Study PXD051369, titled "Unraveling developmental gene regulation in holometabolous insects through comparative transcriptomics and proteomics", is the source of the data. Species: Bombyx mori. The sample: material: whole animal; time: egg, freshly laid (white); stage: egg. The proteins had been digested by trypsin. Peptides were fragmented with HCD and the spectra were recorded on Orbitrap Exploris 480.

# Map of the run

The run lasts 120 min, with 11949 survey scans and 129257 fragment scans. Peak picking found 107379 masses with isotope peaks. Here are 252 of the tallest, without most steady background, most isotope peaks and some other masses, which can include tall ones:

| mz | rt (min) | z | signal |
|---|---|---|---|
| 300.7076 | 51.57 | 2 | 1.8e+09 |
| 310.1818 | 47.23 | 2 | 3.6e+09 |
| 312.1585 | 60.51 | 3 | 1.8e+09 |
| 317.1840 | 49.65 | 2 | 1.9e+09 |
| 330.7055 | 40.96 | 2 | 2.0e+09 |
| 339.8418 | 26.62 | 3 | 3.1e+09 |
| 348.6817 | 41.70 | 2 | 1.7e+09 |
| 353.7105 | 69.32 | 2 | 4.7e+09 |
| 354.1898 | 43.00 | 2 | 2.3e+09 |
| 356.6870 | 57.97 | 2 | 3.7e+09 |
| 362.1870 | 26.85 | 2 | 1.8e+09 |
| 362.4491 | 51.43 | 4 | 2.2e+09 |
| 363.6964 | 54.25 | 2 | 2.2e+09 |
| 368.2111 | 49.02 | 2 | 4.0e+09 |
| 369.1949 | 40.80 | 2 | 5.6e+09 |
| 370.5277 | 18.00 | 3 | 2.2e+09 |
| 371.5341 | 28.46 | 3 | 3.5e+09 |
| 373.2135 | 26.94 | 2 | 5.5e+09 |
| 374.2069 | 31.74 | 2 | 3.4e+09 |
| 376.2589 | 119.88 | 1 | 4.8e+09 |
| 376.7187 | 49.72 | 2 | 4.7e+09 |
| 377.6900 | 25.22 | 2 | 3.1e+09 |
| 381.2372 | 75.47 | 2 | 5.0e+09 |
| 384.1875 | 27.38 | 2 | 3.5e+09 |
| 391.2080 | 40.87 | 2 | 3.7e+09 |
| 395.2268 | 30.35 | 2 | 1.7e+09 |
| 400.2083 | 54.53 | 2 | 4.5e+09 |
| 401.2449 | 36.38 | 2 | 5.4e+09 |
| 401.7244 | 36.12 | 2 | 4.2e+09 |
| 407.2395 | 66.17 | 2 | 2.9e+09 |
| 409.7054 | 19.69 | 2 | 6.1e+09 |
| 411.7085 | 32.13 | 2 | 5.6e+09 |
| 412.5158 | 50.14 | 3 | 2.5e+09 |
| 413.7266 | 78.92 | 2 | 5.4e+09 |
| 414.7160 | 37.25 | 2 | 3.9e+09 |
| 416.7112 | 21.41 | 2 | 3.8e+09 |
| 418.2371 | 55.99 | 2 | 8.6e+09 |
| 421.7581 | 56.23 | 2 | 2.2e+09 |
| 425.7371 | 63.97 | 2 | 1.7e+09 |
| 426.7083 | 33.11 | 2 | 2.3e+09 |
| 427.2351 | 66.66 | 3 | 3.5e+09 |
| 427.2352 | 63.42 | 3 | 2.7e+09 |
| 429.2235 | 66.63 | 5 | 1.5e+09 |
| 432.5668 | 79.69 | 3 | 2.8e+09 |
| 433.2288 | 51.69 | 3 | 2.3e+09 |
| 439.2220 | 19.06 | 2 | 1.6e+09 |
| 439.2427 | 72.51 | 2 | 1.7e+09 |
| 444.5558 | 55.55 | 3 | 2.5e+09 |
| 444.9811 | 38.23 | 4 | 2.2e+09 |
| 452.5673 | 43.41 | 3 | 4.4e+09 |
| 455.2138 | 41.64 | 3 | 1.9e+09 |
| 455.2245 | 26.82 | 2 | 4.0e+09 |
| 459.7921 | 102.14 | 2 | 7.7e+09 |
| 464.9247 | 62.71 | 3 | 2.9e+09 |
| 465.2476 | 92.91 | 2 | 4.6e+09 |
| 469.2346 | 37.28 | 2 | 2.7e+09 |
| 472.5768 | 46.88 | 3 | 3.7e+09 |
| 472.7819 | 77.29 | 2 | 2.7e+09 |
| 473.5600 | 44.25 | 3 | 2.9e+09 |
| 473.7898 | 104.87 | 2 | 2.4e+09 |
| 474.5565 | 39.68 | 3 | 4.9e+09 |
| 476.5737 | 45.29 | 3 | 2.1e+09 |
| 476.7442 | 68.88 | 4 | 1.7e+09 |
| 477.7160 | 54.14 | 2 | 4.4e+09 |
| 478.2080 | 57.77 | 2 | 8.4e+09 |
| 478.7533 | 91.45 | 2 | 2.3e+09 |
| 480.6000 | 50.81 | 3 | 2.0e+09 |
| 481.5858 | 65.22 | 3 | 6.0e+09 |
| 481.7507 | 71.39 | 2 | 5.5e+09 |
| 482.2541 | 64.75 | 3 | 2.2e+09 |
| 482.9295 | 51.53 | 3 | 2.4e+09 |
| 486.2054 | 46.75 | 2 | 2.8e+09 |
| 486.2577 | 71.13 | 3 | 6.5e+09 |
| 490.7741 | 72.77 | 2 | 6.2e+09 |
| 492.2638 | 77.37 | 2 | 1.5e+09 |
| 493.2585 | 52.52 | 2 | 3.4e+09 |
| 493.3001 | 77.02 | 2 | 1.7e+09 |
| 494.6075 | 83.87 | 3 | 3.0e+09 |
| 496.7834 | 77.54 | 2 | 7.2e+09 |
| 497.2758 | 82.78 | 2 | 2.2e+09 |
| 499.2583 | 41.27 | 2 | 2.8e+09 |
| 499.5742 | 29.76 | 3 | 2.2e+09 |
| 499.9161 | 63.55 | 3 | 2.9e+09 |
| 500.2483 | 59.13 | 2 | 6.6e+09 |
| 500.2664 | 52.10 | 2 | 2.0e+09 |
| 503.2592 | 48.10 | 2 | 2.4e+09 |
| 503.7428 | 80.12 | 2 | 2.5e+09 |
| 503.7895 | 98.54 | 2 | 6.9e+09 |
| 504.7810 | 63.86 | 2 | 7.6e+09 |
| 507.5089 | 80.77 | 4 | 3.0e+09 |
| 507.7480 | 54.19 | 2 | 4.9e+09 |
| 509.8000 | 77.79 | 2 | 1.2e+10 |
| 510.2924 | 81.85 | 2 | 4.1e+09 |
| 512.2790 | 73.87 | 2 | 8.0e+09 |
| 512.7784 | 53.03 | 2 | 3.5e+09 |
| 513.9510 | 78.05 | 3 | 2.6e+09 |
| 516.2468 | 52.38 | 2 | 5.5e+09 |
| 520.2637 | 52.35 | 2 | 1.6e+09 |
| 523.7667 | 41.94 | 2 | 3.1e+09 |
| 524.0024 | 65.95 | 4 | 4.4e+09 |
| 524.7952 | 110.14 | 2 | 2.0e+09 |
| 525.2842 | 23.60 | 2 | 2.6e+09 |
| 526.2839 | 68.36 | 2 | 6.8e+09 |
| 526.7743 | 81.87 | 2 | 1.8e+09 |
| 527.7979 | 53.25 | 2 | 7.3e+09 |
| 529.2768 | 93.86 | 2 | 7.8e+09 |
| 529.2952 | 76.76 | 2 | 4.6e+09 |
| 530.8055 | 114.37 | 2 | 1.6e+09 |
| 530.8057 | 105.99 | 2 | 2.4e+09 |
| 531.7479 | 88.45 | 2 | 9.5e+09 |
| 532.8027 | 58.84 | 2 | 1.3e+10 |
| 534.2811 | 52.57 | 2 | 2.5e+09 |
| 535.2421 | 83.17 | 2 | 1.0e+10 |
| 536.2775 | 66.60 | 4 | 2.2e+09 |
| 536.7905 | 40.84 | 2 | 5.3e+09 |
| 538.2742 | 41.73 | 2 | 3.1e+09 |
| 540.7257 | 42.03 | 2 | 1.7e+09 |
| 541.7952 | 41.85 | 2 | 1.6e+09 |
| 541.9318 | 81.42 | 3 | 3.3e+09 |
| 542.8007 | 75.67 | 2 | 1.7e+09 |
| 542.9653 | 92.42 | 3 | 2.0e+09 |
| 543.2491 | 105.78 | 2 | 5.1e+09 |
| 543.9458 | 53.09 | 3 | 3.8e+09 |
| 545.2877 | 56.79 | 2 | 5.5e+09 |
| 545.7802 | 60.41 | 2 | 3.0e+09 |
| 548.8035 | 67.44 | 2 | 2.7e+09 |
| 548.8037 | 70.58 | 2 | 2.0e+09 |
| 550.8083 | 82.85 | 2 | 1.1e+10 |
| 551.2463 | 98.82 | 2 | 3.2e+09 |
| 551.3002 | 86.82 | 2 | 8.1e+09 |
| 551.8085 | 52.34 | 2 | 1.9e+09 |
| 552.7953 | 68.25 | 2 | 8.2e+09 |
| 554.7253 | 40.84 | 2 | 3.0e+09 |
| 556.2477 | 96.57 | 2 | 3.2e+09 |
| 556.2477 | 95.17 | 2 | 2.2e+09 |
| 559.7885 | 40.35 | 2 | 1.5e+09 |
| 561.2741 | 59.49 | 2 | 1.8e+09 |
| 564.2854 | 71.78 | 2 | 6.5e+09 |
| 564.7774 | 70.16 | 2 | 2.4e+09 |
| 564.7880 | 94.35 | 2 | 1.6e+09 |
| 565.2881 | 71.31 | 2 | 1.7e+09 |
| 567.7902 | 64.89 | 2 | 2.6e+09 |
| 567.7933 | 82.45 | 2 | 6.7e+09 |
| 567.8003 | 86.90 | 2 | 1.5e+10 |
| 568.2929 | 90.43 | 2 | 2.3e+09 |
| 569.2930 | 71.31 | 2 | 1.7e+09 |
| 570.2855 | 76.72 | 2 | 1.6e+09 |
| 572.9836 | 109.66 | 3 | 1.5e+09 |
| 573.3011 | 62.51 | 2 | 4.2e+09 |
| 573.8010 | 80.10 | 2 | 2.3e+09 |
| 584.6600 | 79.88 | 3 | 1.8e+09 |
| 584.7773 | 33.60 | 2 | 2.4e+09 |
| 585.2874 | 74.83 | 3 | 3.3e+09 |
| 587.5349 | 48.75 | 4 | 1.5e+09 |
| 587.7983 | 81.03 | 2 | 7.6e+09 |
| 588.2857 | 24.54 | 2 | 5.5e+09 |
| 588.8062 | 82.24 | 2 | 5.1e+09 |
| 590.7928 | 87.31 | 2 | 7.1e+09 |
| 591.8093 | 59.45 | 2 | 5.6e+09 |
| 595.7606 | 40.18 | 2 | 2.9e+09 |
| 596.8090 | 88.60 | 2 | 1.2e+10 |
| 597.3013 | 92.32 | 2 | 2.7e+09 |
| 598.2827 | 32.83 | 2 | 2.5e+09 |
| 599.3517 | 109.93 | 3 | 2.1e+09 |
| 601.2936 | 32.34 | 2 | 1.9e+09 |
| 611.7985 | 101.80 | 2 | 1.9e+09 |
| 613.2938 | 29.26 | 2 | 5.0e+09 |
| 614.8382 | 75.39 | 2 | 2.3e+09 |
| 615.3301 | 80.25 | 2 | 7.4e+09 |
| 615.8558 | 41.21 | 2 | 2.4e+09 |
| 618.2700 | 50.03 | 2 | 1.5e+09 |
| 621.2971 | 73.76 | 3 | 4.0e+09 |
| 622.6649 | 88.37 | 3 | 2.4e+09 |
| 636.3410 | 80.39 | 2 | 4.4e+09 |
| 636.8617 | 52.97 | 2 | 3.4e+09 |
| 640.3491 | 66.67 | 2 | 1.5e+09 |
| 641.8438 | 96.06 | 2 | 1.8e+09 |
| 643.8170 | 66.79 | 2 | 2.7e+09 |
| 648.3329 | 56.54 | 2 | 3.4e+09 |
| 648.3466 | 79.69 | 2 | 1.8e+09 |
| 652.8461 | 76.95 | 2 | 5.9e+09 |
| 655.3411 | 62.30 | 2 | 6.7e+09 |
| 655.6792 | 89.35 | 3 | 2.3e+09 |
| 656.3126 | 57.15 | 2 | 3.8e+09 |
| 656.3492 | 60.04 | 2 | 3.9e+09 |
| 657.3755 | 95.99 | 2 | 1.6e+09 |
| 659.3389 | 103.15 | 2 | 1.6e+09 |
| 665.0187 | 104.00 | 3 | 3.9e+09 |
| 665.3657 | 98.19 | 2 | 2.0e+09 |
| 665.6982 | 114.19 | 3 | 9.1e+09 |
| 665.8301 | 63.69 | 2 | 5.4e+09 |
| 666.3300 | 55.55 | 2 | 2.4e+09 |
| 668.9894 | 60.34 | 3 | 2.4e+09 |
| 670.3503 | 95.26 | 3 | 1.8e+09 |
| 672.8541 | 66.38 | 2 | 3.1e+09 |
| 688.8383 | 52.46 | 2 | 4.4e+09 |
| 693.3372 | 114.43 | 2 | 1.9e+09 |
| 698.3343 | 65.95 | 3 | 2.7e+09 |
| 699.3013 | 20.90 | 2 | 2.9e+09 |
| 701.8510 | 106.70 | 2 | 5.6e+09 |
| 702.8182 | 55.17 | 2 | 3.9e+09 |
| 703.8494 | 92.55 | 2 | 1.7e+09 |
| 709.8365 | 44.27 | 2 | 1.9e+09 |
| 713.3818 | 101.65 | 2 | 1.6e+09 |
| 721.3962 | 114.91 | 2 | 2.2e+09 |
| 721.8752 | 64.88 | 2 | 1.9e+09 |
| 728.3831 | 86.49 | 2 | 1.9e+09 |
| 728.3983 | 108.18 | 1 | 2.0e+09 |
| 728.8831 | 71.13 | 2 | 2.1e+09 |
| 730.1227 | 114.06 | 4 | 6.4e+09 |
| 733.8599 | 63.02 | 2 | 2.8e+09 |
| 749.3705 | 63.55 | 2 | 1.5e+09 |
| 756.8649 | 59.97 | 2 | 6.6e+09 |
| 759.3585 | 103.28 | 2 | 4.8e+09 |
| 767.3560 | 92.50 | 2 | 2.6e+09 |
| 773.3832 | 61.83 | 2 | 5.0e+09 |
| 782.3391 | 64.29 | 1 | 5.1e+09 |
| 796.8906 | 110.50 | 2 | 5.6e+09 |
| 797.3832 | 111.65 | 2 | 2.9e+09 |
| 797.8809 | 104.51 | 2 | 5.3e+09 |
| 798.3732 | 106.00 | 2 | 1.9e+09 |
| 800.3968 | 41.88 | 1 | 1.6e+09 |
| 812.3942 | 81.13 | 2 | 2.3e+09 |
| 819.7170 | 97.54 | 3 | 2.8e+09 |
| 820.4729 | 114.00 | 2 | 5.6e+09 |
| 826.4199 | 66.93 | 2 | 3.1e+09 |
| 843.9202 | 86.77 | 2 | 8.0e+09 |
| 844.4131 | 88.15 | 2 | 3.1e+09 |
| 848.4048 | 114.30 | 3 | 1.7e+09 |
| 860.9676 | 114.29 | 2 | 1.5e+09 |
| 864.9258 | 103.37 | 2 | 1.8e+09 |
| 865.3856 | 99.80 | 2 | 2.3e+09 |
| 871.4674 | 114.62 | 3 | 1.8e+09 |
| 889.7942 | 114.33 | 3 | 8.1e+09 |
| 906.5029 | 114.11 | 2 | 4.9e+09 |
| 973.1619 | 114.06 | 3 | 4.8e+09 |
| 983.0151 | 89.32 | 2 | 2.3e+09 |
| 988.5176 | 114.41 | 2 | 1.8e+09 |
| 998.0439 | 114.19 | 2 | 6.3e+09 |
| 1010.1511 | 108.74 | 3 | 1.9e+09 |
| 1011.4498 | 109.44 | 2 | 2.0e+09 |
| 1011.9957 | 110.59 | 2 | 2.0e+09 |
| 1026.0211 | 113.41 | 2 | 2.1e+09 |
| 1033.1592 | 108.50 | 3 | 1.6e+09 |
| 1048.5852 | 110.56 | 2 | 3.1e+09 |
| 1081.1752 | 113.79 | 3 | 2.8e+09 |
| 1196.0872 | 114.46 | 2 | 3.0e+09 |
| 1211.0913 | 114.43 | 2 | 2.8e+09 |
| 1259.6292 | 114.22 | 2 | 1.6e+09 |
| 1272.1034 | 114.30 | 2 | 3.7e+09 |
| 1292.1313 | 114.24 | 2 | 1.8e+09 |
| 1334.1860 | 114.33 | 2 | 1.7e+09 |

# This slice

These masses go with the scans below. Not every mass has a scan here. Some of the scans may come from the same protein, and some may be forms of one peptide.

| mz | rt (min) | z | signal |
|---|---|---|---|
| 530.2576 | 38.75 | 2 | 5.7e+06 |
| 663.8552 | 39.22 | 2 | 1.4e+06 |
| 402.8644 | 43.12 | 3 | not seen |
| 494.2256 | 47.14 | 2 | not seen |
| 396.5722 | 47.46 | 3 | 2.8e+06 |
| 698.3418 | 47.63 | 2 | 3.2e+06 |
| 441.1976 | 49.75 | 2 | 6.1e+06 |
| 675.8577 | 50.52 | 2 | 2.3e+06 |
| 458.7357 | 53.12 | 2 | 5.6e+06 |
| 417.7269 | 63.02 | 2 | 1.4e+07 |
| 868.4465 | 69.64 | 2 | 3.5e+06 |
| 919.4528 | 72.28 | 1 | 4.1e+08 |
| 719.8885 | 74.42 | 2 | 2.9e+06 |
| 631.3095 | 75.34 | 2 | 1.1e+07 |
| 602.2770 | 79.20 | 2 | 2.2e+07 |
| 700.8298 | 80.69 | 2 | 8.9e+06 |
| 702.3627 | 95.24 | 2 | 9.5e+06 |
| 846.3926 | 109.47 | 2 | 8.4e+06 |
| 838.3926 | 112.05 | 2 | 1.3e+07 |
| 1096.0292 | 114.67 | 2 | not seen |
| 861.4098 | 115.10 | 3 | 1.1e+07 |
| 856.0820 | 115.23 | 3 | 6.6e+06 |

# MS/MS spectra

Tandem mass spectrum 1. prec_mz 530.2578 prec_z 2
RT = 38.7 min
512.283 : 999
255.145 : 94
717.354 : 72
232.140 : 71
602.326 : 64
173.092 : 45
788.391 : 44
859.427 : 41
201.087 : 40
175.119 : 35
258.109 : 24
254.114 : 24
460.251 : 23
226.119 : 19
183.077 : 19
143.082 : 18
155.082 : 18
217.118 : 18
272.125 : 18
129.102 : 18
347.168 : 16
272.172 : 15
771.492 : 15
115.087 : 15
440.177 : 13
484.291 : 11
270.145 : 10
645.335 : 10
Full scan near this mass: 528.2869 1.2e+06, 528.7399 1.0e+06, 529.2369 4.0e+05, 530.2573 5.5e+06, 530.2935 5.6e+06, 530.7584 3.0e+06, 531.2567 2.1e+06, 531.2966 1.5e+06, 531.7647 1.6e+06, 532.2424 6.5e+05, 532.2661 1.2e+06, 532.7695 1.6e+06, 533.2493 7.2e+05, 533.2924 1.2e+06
Peak assignments: 175.119: y1, 232.140: y2, 347.168: y3, 460.251: y4, 602.326: y6, 717.354: y7, 788.391: y8, 859.427: y9, 201.087: b2, 272.125: b3, 183.077: b2-H2O, 254.114: b3-H2O, 440.177: b5-H2O, 173.092: a2, 258.109: int AAD
Call: EAAADAALDGR [almost certain, 99%]
Source protein: SAM domain-containing protein (A0A8R2C6Q3)

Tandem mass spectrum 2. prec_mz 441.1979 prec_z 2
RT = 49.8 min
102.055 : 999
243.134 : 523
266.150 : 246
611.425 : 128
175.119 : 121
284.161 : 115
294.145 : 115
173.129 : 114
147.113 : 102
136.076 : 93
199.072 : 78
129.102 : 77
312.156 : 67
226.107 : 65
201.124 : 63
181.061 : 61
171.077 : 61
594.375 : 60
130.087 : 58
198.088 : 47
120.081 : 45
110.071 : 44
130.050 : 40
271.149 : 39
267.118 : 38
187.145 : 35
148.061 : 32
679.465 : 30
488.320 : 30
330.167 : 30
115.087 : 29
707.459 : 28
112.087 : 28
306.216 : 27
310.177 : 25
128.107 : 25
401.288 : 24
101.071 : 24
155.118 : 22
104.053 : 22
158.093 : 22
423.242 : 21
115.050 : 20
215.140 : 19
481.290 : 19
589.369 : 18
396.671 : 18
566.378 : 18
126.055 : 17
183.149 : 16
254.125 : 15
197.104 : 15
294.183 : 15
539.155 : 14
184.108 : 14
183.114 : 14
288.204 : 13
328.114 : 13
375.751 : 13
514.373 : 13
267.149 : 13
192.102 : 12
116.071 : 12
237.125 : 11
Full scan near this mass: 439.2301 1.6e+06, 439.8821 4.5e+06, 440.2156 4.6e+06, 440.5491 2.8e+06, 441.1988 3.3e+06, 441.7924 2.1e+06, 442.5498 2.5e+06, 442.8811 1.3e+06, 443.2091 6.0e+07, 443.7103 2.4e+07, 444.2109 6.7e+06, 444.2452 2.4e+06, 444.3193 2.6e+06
Peak assignments: nothing assigned
Call: none found

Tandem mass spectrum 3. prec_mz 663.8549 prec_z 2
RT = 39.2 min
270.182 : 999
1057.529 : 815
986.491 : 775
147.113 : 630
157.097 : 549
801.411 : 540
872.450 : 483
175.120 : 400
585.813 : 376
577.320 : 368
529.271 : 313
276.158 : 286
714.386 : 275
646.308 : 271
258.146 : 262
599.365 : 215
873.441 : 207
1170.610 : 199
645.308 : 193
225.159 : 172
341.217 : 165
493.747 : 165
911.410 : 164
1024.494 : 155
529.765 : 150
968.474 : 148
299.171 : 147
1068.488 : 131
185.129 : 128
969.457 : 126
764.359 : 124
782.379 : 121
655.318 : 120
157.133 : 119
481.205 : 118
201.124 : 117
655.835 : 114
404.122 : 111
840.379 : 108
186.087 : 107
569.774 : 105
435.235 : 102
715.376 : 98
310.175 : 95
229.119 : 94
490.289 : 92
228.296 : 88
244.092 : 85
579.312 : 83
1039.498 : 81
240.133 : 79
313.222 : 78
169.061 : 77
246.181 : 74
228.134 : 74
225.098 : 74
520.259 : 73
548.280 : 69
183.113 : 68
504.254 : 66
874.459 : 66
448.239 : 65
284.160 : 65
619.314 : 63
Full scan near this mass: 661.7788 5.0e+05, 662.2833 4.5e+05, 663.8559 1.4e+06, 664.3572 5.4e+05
Peak assignments: 147.113: y1, 276.158: y2, 490.289: y4, 577.320: y5, 714.386: y6, 801.411: y7, 872.450: y8, 986.491: y9, 493.747: y9++, 1057.529: y10, 529.271: y10++, 1170.610: y11, 585.813: y11++, 157.097: b2, 270.182: b3, 341.217: b4, 258.146: y2-H2O, 968.474: y9-H2O, 969.457: y9-NH3, 520.259: y10-H2O++, 313.222: a4, 157.133: int LA-CO, 185.129: int LA, 186.087: int AN, 225.098: int SH, 299.171: int LAN
Call: GVLANASHSTIEK [almost certain, 99%]
Source protein: SAM domain-containing protein (A0A8R2C6Q3)

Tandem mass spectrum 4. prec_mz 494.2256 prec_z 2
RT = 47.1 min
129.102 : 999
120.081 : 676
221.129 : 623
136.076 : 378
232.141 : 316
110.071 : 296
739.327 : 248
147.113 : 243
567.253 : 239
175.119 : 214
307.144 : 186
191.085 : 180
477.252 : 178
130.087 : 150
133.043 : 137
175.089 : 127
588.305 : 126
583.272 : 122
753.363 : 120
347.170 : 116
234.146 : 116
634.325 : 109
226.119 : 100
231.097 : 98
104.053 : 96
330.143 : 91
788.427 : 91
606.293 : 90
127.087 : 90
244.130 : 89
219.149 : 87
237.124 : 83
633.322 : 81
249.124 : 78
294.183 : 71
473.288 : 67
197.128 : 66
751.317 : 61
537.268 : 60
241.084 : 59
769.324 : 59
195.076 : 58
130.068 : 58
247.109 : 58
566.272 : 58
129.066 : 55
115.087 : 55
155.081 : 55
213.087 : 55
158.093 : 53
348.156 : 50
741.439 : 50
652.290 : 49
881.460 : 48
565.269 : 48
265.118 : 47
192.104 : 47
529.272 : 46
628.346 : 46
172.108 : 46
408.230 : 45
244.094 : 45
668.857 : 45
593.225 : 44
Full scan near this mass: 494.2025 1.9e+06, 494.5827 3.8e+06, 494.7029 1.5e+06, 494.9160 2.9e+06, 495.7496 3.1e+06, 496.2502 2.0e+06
Peak assignments: 147.113: y1, 294.183: y2, 408.230: y3, 537.268: y4, 652.290: y5, 739.327: y6, 249.124: b2, 129.102: y1-H2O, 130.087: y1-NH3, 221.129: a2, 120.081: imm F
Call: TFSDENFK [almost certain, 99%]
Source protein: Peptidyl-prolyl cis-trans isomerase (692862, A0A8R2HRR1)

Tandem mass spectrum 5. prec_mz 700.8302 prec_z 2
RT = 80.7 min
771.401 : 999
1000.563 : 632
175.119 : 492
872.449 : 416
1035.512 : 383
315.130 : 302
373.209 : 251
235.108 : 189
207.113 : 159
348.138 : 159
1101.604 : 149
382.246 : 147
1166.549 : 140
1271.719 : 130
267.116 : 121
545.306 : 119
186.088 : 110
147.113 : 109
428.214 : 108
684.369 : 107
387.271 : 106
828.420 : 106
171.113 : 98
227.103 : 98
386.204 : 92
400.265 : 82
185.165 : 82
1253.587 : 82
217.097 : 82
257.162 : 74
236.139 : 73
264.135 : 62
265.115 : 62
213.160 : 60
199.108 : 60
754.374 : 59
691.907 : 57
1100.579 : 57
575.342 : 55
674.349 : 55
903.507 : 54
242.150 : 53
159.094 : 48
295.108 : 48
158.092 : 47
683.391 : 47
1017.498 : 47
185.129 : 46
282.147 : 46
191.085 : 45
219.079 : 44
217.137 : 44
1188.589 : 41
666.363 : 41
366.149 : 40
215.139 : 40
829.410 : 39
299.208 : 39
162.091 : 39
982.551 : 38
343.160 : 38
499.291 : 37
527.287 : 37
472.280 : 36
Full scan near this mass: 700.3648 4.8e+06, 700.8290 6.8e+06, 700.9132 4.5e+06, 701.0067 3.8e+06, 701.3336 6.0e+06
Peak assignments: 175.119: y1, 545.306: y4, 674.349: y5, 771.401: y6, 386.204: y6++, 872.449: y7, 1035.512: y8, 1166.549: y9, 1253.587: y10, 235.108: b2, 366.149: b3, 158.092: y1-NH3, 754.374: y6-NH3, 428.214: y7-NH3++, 1017.498: y8-H2O, 217.097: b2-H2O, 348.138: b3-H2O, 207.113: a2, 171.113: int TP-CO, 191.085: int SM-CO, 199.108: int TP, 219.079: int SM, 227.103: int PE, 242.150: int LQ
Call: FSMYTPELQER [almost certain, 99%]
Source protein: Isochorismatase domain containing protein (733129, Q1HPM9)
Probable second peptide in the scan: KGLTPSQIGVMLR/2 at m/z 700.41, with 299.208: b3, 903.507: y8, 1000.563: y9, 1101.604: y10, 1271.719: y12

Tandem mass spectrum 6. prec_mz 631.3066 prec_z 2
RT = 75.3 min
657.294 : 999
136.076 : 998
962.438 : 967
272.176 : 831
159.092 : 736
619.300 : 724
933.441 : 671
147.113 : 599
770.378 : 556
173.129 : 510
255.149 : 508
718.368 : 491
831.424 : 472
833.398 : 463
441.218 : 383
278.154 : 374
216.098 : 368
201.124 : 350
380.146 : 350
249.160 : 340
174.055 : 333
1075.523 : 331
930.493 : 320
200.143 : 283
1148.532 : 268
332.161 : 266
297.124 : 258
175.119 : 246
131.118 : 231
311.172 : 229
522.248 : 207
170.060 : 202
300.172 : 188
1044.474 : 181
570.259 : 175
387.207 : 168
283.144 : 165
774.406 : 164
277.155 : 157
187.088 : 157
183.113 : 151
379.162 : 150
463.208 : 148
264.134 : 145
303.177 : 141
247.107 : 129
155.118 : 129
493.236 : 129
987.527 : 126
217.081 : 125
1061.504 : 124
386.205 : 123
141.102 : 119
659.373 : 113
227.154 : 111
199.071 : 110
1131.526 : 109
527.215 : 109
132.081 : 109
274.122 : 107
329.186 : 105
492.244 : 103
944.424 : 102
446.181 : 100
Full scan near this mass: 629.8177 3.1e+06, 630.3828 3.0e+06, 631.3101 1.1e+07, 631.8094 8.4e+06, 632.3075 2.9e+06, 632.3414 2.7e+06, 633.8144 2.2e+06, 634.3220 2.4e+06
Peak assignments: 175.119: y1, 303.177: y3, 463.208: y4, 619.300: y6, 718.368: y7, 833.398: y8, 962.438: y9, 1075.523: y10, 300.172: b2, 446.181: y4-NH3, 944.424: y9-H2O, 272.176: a2, 159.092: imm W
Call: WLEDVGVC[Carbamidomethyl]GAR [almost certain, 99%]
Source protein: SAM domain-containing protein (A0A8R2C6Q3)

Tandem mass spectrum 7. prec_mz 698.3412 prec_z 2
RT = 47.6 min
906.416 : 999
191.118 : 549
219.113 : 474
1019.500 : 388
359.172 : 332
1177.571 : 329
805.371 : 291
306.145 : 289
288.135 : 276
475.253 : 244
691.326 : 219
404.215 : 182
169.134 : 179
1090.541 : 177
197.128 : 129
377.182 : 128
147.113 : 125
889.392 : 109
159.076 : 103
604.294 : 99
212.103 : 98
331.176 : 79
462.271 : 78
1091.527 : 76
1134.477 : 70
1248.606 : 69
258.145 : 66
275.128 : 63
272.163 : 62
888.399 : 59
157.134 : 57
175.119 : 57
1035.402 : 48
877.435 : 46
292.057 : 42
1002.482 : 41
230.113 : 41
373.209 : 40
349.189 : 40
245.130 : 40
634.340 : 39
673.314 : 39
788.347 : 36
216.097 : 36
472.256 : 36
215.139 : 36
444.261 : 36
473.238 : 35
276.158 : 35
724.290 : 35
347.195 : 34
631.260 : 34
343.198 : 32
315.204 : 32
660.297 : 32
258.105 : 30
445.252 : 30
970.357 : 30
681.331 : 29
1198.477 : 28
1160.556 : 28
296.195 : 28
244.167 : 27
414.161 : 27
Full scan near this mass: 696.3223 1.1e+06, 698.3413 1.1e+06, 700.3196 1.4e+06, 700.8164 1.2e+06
Peak assignments: 147.113: y1, 276.158: y2, 347.195: y3, 404.215: y4, 475.253: y5, 604.294: y6, 691.326: y7, 805.371: y8, 906.416: y9, 1019.500: y10, 1090.541: y11, 1177.571: y12, 1248.606: y13, 219.113: b2, 306.145: b3, 377.182: b4, 258.145: y2-H2O, 673.314: y7-H2O, 788.347: y8-NH3, 888.399: y9-H2O, 889.392: y9-NH3, 1002.482: y10-NH3, 1160.556: y12-NH3, 288.135: b3-H2O, 359.172: b4-H2O, 472.256: b5-H2O, 191.118: a2, 349.189: a4, 159.076: int AS, 197.128: int IT-H2O, 212.103: int ASA-H2O, 215.139: int IT, 216.097: int TN, 230.113: int ASA, 272.163: int SAI, 343.198: int ASAI, 373.209: int SAIT
Call: FASAITNSEAGAEK [almost certain, 99%]
Source protein: Dehydrogenase/reductase SDR family member 4 (A0A8R2AQH2)

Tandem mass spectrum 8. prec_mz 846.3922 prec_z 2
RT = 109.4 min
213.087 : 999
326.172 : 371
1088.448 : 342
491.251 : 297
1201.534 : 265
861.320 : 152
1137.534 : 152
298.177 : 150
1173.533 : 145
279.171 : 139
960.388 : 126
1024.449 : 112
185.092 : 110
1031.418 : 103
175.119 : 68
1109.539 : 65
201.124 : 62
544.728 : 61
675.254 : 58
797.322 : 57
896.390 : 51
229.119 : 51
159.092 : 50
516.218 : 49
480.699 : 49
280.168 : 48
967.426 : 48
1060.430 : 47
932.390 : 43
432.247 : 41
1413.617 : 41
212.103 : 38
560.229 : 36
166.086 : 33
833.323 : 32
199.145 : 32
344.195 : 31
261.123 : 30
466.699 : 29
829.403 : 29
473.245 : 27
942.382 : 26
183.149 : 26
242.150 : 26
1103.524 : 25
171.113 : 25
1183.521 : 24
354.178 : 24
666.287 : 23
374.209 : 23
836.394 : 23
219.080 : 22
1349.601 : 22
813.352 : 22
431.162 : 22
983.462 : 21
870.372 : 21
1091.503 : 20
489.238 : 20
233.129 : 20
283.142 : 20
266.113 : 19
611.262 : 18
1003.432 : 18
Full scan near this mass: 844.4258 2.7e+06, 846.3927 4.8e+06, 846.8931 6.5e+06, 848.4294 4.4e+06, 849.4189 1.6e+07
Peak assignments: 166.086: y1, 279.171: y2, 491.251: y4, 219.080: b2, 560.229: b5, 675.254: b6, 861.320: b8, 431.162: b8++, 960.388: b9, 480.699: b9++, 1031.418: b10, 516.218: b10++, 1088.448: b11, 544.728: b11++, 1201.534: b12, 1413.617: b14, 473.245: y4-H2O, 611.262: b6-CH4SO, 797.322: b8-CH4SO, 896.390: b9-CH4SO, 942.382: b9-H2O, 967.426: b10-CH4SO, 1024.449: b11-CH4SO, 1137.534: b12-CH4SO, 1183.521: b12-H2O, 833.323: a8, 932.390: a9, 1003.432: a10, 1173.533: a12, 242.150: int AGL, 326.172: int LPD
Call: M[Oxidation]AFGHDGEVAGLPDIF [almost certain, 98%]
Source protein: Low molecular mass lipoprotein 4 (LP4, Q00801)

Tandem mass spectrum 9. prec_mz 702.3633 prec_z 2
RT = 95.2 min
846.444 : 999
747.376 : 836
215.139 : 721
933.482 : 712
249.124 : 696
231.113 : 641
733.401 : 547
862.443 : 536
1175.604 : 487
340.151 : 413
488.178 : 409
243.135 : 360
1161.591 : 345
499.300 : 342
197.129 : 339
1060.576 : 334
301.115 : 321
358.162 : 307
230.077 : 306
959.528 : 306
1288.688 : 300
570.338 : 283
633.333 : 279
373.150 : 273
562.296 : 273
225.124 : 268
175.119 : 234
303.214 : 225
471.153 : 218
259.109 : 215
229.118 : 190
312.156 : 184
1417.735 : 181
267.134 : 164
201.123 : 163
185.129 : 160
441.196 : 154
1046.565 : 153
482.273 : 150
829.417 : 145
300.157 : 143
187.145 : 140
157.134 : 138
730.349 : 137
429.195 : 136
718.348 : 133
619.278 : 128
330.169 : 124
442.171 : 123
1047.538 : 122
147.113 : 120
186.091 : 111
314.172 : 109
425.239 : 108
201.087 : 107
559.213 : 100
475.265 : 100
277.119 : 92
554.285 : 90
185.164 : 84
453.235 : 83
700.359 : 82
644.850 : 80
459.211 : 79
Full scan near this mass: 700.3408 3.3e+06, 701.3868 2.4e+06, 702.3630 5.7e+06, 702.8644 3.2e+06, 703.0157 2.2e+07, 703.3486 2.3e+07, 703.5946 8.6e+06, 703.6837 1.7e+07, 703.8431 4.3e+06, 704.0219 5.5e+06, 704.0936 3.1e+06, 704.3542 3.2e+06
Peak assignments: 175.119: y1, 499.300: y4, 570.338: y5, 733.401: y6, 862.443: y7, 933.482: y8, 1046.565: y9, 1161.591: y10, 243.135: b2, 358.162: b3, 482.273: y4-NH3, 225.124: b2-H2O, 340.151: b3-H2O, 453.235: b4-H2O, 215.139: a2, 330.169: a3, 300.157: int DLA, 314.172: int LAE
Call: EIDLAEYAPNLR [almost certain, 99%]
Source protein: SAM domain-containing protein (A0A8R2C6Q3)
Probable second peptide in the scan: EFNDALELDTIVNASGDRK/3 at m/z 703.01, with 147.113: y1, 277.119: b2, 303.214: y2, 475.265: y4, 562.296: y5, 633.333: y6, 747.376: y7, 846.444: y8, 959.528: y9, 1060.576: y10, 1175.604: y11, 1288.688: y12, 1417.735: y13

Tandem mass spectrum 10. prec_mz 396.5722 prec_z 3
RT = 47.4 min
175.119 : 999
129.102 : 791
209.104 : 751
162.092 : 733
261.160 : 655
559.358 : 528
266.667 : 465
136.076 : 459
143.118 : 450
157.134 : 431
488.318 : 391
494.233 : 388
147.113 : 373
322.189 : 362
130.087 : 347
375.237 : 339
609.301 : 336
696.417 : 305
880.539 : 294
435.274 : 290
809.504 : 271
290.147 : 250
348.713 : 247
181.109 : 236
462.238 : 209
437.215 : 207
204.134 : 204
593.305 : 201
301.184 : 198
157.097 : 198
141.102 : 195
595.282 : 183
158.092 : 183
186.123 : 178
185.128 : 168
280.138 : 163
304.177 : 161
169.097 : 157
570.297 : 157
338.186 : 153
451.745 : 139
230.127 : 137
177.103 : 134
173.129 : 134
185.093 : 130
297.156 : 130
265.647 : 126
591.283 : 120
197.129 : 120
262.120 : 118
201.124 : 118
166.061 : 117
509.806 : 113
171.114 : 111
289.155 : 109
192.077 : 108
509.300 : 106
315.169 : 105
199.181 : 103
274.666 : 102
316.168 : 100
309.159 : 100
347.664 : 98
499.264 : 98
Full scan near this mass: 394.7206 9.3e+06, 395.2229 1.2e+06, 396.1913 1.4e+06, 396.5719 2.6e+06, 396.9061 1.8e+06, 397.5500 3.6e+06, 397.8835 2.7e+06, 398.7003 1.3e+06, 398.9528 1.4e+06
Peak assignments: 175.119: y1, 375.237: y3, 488.318: y4, 559.358: y5, 696.417: y6, 348.713: y6++, 809.504: y7, 880.539: y8, 509.300: y9++, 171.114: b2, 158.092: y1-NH3, 143.118: a2, 322.189: int HAL, 435.274: int LHAL, 509.806: y9++ iso1
Call: VAHALHALSIR [almost certain, 99%]
Source protein: SAM domain-containing protein (A0A8R2C6Q3)
Probable second peptide in the scan: KGEFETGFDR/3 at m/z 395.85, with 186.123: b2, 290.147: y2, 315.169: b3, 437.215: y3, 462.238: b4, 591.283: b5, 595.282: y5

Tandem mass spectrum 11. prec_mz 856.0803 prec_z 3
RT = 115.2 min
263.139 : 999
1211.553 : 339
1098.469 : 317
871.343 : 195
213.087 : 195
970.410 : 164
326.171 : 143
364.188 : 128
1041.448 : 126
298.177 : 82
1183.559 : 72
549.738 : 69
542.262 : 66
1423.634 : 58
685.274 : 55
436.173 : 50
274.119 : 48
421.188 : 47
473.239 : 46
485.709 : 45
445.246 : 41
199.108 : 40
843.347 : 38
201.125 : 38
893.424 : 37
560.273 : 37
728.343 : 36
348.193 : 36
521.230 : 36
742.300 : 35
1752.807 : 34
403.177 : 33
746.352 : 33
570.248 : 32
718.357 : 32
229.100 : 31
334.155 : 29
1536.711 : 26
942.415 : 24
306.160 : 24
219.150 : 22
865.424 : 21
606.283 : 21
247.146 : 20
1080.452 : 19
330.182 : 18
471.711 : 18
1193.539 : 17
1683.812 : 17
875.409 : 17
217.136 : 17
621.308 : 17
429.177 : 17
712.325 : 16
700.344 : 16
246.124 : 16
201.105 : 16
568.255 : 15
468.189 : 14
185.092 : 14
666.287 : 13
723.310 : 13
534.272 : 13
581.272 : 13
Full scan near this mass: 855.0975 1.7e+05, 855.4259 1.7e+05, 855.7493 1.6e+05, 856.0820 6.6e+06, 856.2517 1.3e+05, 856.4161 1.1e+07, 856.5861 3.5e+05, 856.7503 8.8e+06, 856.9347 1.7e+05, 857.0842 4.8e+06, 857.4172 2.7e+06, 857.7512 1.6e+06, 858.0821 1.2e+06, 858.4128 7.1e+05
Peak assignments: 263.139: y2, 364.188: y3, 229.100: b2, 570.248: b5, 685.274: b6, 742.300: b7, 871.343: b8, 436.173: b8++, 970.410: b9, 485.709: b9++, 1041.448: b10, 521.230: b10++, 1098.469: b11, 549.738: b11++, 1211.553: b12, 606.283: b12++, 1423.634: b14, 712.325: b14++, 1536.711: b15, 445.246: y4-H2O, 865.424: y7-H2O, 1080.452: b11-H2O, 1193.539: b12-H2O, 1752.807: b17-H2O, 201.105: a2, 843.347: a8, 942.415: a9, 1183.559: a12, 185.092: int PD-CO, 199.108: int TP, 201.125: int VT, 213.087: int PD, 219.150: int FV-CO, 246.124: int SW-CO, 247.146: int FV, 274.119: int SW, 298.177: int VTP, 306.160: int WF-CO, 326.171: int LPD, 330.182: int IFS-H2O, 334.155: int WF, 348.193: int IFS, 403.177: int FSW-H2O, 421.188: int FSW, 473.239: int PDIF, 534.272: int IFSW, 560.273: int PDIFS, 568.255: int FSWF, 746.352: int PDIFSW
Call: [Delta:H(2)C(2)]-MAFGHDGEVAGLPDIFSWFVTPF [more likely than not, 80%]; none of these [less likely, 20%]
Source protein: Low molecular mass lipoprotein 4 (LP4, Q00801), if the peptide is right

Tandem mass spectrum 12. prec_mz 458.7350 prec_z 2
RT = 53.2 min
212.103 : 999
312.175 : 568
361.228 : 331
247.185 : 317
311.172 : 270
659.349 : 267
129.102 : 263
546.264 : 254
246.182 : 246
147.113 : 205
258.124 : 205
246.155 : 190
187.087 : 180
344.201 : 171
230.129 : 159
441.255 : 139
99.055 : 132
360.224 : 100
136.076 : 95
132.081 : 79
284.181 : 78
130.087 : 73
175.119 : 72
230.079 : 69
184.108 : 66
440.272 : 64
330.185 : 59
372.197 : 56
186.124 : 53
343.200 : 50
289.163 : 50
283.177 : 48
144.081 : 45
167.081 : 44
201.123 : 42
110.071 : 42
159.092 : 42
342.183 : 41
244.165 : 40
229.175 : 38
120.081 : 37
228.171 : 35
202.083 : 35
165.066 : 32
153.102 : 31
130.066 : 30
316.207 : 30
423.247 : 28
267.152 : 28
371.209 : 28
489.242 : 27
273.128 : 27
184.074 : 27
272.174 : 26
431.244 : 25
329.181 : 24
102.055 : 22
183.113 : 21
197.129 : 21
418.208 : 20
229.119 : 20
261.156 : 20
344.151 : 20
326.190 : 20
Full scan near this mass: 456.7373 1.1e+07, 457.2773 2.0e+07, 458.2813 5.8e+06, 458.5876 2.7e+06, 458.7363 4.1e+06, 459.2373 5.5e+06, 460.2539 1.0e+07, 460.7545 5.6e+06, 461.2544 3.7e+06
Peak assignments: 175.119: y1, 246.155: y2, 418.208: y4, 489.242: y5, 546.264: y6, 659.349: y7, 258.124: b2, 371.209: b3, 230.129: a2, 159.092: imm W
Call: AWLGAGDAR [almost certain, 99%]
Source protein: SAM domain-containing protein (A0A8R2C6Q3)

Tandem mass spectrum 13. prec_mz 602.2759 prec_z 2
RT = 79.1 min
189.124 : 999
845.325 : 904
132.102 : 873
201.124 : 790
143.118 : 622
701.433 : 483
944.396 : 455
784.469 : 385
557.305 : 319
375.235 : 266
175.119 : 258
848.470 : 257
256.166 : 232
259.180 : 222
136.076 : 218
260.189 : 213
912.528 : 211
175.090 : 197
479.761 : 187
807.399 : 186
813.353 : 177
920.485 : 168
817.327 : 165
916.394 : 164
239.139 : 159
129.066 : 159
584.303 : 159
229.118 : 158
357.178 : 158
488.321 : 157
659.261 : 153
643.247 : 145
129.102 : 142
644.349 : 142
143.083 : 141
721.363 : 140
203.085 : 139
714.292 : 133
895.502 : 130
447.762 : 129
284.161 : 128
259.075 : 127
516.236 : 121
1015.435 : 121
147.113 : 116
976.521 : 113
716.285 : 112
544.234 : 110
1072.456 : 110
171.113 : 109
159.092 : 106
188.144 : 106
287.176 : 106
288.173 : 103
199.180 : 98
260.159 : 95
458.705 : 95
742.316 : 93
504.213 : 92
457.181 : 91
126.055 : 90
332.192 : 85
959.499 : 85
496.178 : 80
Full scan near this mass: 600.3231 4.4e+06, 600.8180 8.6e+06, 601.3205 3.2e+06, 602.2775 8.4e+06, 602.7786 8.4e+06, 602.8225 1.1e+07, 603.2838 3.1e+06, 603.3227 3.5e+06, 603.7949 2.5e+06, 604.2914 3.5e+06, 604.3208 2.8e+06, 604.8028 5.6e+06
Peak assignments: 132.102: y1, 189.124: y2, 260.159: y3, 203.085: b2, 544.234: b5, 659.261: b6, 716.285: b7, 845.325: b8, 944.396: b9, 1015.435: b10, 1072.456: b11, 171.113: y2-H2O, 175.090: a2, 516.236: a5, 817.327: a8, 916.394: a9, 357.178: int GEVA, 457.181: int FGHD
Call: MAFGHDGEVAGL [almost certain, 99%]
Source protein: Low molecular mass lipoprotein 4 (LP4, Q00801)

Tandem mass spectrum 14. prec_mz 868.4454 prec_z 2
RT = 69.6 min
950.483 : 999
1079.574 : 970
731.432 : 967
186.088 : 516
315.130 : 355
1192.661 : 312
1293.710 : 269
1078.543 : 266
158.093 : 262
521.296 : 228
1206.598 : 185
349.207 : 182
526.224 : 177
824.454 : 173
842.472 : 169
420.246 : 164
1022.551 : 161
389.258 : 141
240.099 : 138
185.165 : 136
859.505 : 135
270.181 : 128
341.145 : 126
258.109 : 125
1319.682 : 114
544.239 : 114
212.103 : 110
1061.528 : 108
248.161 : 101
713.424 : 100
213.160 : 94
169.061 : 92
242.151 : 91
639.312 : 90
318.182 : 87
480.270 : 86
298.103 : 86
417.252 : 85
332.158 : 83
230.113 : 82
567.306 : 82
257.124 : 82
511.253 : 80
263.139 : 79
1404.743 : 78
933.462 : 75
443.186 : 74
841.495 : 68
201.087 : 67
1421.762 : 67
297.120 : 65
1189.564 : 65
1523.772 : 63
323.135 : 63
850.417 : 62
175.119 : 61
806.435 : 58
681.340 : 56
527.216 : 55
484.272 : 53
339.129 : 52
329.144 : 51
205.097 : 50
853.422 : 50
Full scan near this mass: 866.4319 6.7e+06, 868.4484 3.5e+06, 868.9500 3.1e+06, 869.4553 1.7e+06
Peak assignments: 248.161: y2, 349.207: y3, 420.246: y4, 521.296: y5, 731.432: y7, 1022.551: y9, 1079.574: y10, 1192.661: y11, 1293.710: y12, 1421.762: y13, 186.088: b2, 315.130: b3, 443.186: b4, 544.239: b5, 713.424: y7-H2O, 842.472: y8-NH3, 1404.743: y13-NH3, 169.061: b2-NH3, 297.120: b3-H2O, 298.103: b3-NH3, 526.224: b5-H2O, 527.216: b5-NH3, 639.312: b6-H2O, 158.093: a2, 201.087: int AE, 212.103: int QT-H2O, 230.113: int QT, 240.099: int EQ-H2O, 258.109: int EQ, 329.144: int AEQ
Call: NAEQTLGYQPLTATTK [almost certain, 99%]
Source protein: SAM domain-containing protein (A0A8R2C6Q3)

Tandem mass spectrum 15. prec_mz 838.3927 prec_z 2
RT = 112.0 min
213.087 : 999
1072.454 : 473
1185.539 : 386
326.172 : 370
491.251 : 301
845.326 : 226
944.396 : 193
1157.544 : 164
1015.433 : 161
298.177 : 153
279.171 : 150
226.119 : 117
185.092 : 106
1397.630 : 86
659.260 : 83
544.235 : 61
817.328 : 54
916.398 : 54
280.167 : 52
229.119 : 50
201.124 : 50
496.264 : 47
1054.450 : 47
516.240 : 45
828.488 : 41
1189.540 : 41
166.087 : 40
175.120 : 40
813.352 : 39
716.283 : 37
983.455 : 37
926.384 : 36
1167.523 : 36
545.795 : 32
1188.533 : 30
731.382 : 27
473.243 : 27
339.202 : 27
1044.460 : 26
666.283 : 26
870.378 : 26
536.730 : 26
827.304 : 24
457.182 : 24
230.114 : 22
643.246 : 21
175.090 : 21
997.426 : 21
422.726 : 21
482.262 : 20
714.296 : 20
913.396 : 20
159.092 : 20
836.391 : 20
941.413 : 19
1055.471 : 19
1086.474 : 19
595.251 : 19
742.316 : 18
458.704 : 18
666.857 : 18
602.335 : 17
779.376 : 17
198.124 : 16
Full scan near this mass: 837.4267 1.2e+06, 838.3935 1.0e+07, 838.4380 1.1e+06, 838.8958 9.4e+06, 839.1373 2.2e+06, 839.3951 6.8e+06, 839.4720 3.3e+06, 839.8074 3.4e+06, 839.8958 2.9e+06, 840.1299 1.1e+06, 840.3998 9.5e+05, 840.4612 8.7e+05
Compared with scan 8, the neutral mass is about 16.00 Da lighter. Recurring here: that scan's y1, y2 and y4. Moved by the same mass: that scan's b5 to 544.235, b6 to 659.260, b8 to 845.326, b9 to 944.396, b10 to 1015.433.
Peak assignments: 166.087: y1, 279.171: y2, 491.251: y4, 544.235: b5, 659.260: b6, 716.283: b7, 845.326: b8, 944.396: b9, 1015.433: b10, 1072.454: b11, 536.730: b11++, 1185.539: b12, 1397.630: b14, 473.243: y4-H2O, 926.384: b9-H2O, 997.426: b10-H2O, 1054.450: b11-H2O, 1167.523: b12-H2O, 175.090: a2, 516.240: a5, 817.328: a8, 916.398: a9, 1044.460: a11, 1157.544: a12, 185.092: int PD-CO, 201.124: int EV-CO, 213.087: int PD, 229.119: int EV, 326.172: int LPD, 339.202: int AGLP, 457.182: int FGHD
Call: MAFGHDGEVAGLPDIF [almost certain, 99%]
Source protein: Low molecular mass lipoprotein 4 (LP4, Q00801)

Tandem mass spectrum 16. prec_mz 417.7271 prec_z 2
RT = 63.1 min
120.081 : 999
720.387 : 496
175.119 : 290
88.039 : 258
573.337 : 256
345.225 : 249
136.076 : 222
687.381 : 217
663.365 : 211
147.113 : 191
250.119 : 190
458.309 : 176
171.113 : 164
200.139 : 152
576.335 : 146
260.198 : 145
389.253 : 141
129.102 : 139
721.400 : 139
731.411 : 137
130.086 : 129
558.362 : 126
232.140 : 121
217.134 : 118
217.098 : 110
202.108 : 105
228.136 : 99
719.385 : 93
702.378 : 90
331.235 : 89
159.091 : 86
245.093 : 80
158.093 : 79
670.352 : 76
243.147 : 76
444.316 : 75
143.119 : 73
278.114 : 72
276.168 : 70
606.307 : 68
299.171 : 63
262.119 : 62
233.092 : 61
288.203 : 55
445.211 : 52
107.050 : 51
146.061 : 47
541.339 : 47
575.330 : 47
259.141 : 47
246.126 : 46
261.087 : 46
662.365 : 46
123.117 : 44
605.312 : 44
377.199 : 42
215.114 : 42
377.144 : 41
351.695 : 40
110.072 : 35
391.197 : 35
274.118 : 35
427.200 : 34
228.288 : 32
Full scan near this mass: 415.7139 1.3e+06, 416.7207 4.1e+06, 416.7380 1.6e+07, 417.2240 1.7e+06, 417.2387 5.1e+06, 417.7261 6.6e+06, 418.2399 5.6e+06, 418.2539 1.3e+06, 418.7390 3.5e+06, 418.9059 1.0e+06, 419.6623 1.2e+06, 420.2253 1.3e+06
Peak assignments: 175.119: y1, 232.140: y2, 345.225: y3, 458.309: y4, 573.337: y5, 687.381: y6, 262.119: b2, 377.144: b3, 158.093: y1-NH3, 215.114: y2-NH3, 670.352: y6-NH3, 245.093: b2-NH3, 88.039: imm D, 120.081: imm F
Call: FNDLLGR [about even, 50%]; FNDILGR [about even, 50%]
Source protein: SAM domain-containing protein (A0A8R2C6Q3)

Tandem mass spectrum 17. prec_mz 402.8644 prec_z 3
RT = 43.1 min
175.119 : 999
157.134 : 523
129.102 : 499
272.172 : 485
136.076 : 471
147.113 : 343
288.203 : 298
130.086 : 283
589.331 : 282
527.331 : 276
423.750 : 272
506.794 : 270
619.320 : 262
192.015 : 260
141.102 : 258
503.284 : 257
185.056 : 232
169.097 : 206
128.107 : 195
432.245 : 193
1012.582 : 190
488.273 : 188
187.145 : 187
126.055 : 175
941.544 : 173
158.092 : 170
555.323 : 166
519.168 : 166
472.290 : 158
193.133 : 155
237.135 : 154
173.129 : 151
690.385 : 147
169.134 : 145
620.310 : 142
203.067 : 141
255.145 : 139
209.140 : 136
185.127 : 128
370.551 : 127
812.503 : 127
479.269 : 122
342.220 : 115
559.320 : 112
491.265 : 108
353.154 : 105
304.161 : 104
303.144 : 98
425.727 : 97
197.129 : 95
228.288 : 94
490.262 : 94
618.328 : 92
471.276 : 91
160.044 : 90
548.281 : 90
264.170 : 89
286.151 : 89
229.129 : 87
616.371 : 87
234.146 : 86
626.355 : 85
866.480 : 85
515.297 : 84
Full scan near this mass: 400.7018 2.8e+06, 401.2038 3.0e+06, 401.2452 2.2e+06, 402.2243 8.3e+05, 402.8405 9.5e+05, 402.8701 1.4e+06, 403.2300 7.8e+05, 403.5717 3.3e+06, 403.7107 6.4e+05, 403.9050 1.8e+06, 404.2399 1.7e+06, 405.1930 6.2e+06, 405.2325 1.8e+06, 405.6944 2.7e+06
Peak assignments: 175.119: y1, 272.172: y2, 193.133: y3++, 472.290: y4, 559.320: y5, 353.154: b3, 158.092: y1-NH3, 255.145: y2-NH3, 136.076: imm Y
Call: NTHMYSSLPR isolated at M+1 [almost certain, 99%]
Source protein: SAM domain-containing protein (A0A8R2C6Q3)

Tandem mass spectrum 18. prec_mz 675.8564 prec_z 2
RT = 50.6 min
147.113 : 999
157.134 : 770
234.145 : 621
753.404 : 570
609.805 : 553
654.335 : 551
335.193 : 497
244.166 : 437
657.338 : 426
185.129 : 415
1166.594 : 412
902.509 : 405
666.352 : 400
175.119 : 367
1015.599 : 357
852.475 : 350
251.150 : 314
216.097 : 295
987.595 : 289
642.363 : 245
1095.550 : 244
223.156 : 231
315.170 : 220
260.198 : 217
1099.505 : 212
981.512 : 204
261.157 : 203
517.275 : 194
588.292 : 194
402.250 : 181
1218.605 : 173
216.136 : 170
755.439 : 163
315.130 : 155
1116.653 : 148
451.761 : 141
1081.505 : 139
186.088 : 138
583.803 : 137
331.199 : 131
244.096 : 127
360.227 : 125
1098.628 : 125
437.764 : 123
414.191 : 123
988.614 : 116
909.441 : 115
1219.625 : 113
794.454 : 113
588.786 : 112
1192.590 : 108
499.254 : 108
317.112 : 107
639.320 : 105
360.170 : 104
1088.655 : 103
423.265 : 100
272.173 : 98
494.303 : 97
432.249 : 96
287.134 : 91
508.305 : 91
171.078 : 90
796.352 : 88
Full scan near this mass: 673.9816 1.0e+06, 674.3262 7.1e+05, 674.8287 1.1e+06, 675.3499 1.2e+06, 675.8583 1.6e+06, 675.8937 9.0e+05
Peak assignments: 175.119: y1, 402.250: y3, 517.275: y4, 654.335: y5, 753.404: y6, 852.475: y7, 981.512: y8, 1095.550: y9, 1166.594: y10, 583.803: y10++, 185.129: b2, 499.254: b5, 157.134: a2, 315.130: int ANE
Call: AIANEVVHDNIR [highly likely, 90%]
Source protein: Dehydrogenase/reductase SDR family member 4 (A0A8R2AQH2)

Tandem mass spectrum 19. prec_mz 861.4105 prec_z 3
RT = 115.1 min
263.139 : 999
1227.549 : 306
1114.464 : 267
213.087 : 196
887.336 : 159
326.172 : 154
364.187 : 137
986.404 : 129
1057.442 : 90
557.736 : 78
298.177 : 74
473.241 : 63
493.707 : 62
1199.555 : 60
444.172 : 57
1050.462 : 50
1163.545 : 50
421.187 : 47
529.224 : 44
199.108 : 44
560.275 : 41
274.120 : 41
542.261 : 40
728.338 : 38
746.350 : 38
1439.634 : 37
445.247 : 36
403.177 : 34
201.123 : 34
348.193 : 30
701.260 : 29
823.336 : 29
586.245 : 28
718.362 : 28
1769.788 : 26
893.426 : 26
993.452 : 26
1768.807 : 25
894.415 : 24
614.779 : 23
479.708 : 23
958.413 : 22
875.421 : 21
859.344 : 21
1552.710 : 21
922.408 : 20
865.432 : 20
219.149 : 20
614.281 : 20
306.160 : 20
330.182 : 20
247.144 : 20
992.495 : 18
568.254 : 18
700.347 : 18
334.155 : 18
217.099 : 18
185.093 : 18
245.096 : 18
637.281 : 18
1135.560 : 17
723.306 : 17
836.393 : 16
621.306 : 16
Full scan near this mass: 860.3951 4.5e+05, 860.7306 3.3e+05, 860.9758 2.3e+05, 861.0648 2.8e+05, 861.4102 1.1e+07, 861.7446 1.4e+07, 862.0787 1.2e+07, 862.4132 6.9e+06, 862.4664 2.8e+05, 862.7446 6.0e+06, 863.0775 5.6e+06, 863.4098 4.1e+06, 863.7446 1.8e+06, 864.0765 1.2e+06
Peak assignments: 263.139: y2, 364.187: y3, 245.096: b2, 586.245: b5, 887.336: b8, 444.172: b8++, 986.404: b9, 493.707: b9++, 1057.442: b10, 529.224: b10++, 1114.464: b11, 557.736: b11++, 1227.549: b12, 614.281: b12++, 1439.634: b14, 1552.710: b15, 445.247: y4-H2O, 865.432: y7-H2O, 823.336: b8-CH4SO, 922.408: b9-CH4SO, 1050.462: b11-CH4SO, 1163.545: b12-CH4SO, 1768.807: b17-H2O, 217.099: a2, 859.344: a8, 958.413: a9, 1199.555: a12, 185.093: int PD-CO, 199.108: int TP, 201.123: int VT, 213.087: int PD, 219.149: int FV-CO, 247.144: int FV, 274.120: int SW, 298.177: int VTP, 306.160: int WF-CO, 326.172: int LPD, 330.182: int IFS-H2O, 334.155: int WF, 348.193: int IFS, 403.177: int FSW-H2O, 421.187: int FSW, 473.241: int PDIF, 560.275: int PDIFS, 568.254: int FSWF, 746.350: int PDIFSW, 614.779: b12++ iso1
Call: [Delta:H(2)C(2)]-M[Oxidation]AFGHDGEVAGLPDIFSWFVTPF [more likely than not, 75%]; none of these [less likely, 25%]
Source protein: Low molecular mass lipoprotein 4 (LP4, Q00801), if the peptide is right

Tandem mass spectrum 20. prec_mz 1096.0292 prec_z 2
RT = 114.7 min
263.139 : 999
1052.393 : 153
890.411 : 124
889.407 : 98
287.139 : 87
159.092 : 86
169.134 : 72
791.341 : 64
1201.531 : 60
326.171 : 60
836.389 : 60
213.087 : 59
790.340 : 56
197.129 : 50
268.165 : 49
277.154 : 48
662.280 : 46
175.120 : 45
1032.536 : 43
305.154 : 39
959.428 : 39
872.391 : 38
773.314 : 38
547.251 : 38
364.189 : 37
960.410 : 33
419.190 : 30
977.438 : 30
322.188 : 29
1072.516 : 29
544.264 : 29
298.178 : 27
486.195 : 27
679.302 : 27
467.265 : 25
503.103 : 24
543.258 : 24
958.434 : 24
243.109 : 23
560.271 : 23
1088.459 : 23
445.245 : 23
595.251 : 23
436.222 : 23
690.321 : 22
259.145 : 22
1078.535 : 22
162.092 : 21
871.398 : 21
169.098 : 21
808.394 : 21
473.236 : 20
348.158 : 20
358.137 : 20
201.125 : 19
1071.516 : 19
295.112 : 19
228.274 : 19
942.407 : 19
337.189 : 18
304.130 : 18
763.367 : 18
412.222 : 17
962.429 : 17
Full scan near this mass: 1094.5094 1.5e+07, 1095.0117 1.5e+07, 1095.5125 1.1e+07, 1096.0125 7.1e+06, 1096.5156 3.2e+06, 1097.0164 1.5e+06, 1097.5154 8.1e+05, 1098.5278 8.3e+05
Peak assignments: 263.139: y2, 364.189: y3, 595.251: b6, 836.389: b9, 445.245: y4-H2O, 808.394: a9, 268.165: int GLP, 298.178: int VTP, 326.171: int LPD, 473.236: int PDIF, 560.271: int PDIFS, 159.092: imm W
Call: GHDGEVAGLPDIFSWFVTPF [about even, 55%]; none of these [about even, 45%]
Source protein: Low molecular mass lipoprotein 4 (LP4, Q00801), if the peptide is right

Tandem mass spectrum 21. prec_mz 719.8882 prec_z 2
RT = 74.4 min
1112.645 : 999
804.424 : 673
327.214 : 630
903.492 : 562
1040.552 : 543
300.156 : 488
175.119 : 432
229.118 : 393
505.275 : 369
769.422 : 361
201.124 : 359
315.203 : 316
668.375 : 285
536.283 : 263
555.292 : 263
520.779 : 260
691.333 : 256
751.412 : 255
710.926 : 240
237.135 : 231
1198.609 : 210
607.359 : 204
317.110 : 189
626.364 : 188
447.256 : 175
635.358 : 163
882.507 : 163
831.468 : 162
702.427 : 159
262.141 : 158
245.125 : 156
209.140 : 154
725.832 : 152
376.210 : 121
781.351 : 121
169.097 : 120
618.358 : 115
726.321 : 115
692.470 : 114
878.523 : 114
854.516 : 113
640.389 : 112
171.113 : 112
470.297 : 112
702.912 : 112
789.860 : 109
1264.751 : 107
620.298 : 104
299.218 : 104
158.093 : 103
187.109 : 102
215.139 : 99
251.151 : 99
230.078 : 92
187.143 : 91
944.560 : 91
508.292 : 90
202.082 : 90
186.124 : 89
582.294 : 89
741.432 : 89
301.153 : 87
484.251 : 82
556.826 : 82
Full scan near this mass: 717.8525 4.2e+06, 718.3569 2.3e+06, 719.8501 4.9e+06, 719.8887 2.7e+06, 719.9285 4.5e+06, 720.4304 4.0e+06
Peak assignments: 175.119: y1, 505.275: y5, 620.298: y6, 691.333: y7, 804.424: y8, 903.492: y9, 1040.552: y10, 520.779: y10++, 229.118: b2, 300.156: b3, 536.283: b5, 635.358: b6, 158.093: y1-NH3, 245.125: y2-NH3, 201.124: a2, 508.292: a5, 607.359: a6
Call: DIAVHVLADGVSSR [almost certain, 99%]
Source protein: Isochorismatase domain containing protein (733129, Q1HPM9)

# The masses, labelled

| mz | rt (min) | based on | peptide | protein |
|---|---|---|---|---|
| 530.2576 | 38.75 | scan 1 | EAAADAALDGR | SAM domain-containing protein (A0A8R2C6Q3) |
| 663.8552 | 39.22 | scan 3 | GVLANASHSTIEK | SAM domain-containing protein (A0A8R2C6Q3) |
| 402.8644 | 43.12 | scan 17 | NTHMYSSLPR isolated at M+1 | SAM domain-containing protein (A0A8R2C6Q3) |
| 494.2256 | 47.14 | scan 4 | TFSDENFK | Peptidyl-prolyl cis-trans isomerase (A0A8R2HRR1) |
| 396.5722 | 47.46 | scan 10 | VAHALHALSIR | SAM domain-containing protein (A0A8R2C6Q3) |
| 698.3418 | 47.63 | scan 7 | FASAITNSEAGAEK | Dehydrogenase/reductase SDR family member 4 (A0A8R2AQH2) |
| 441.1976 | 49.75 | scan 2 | unassigned | - |
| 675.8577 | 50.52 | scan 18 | AIANEVVHDNIR | Dehydrogenase/reductase SDR family member 4 (A0A8R2AQH2) |
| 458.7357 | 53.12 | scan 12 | AWLGAGDAR | SAM domain-containing protein (A0A8R2C6Q3) |
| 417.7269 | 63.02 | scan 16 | FNDLLGR (I or L uncertain) | SAM domain-containing protein (A0A8R2C6Q3) |
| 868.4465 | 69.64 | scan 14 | NAEQTLGYQPLTATTK | SAM domain-containing protein (A0A8R2C6Q3) |
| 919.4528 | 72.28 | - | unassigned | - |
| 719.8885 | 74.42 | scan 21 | DIAVHVLADGVSSR | Isochorismatase domain containing protein (Q1HPM9) |
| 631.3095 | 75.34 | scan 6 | WLEDVGVC[Carbamidomethyl]GAR | SAM domain-containing protein (A0A8R2C6Q3) |
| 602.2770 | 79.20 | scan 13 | MAFGHDGEVAGL | LP4 |
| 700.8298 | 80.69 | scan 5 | FSMYTPELQER | Isochorismatase domain containing protein (Q1HPM9) |
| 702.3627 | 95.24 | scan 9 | EIDLAEYAPNLR | SAM domain-containing protein (A0A8R2C6Q3) |
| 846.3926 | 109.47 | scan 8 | M[Oxidation]AFGHDGEVAGLPDIF | LP4 |
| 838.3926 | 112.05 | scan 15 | MAFGHDGEVAGLPDIF | LP4 |
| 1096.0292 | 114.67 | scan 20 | GHDGEVAGLPDIFSWFVTPF (uncertain) | LP4, if the peptide is right |
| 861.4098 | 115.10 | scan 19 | [Delta:H(2)C(2)]-M[Oxidation]AFGHDGEVAGLPDIFSWFVTPF (uncertain) | LP4, if the peptide is right |
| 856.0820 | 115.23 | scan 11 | [Delta:H(2)C(2)]-MAFGHDGEVAGLPDIFSWFVTPF (uncertain) | LP4, if the peptide is right |

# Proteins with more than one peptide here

- Scans 1, 3, 6, 9, 10, 12, 14, 16 and 17: 9 peptides of SAM domain-containing protein (A0A8R2C6Q3). These scans cover residues 423-432, 549-570, 613-634, 650-660, 712-723, 764-770 and 778-793 of its 860 residues.
- Scans 5 and 21: 2 peptides of Isochorismatase domain containing protein (733129, Q1HPM9). These scans cover residues 87-97 and 130-143 of its 204 residues.
- Scans 7 and 18: 2 peptides of Dehydrogenase/reductase SDR family member 4 (A0A8R2AQH2). These scans cover residues 196-207 and 220-233 of its 279 residues.
- Scans 8, 13 and 15: 2 peptides of Low molecular mass lipoprotein 4 (LP4, Q00801). These scans cover residues 241-256 of its 263 residues. Scans 11, 19 and 20 may belong here too.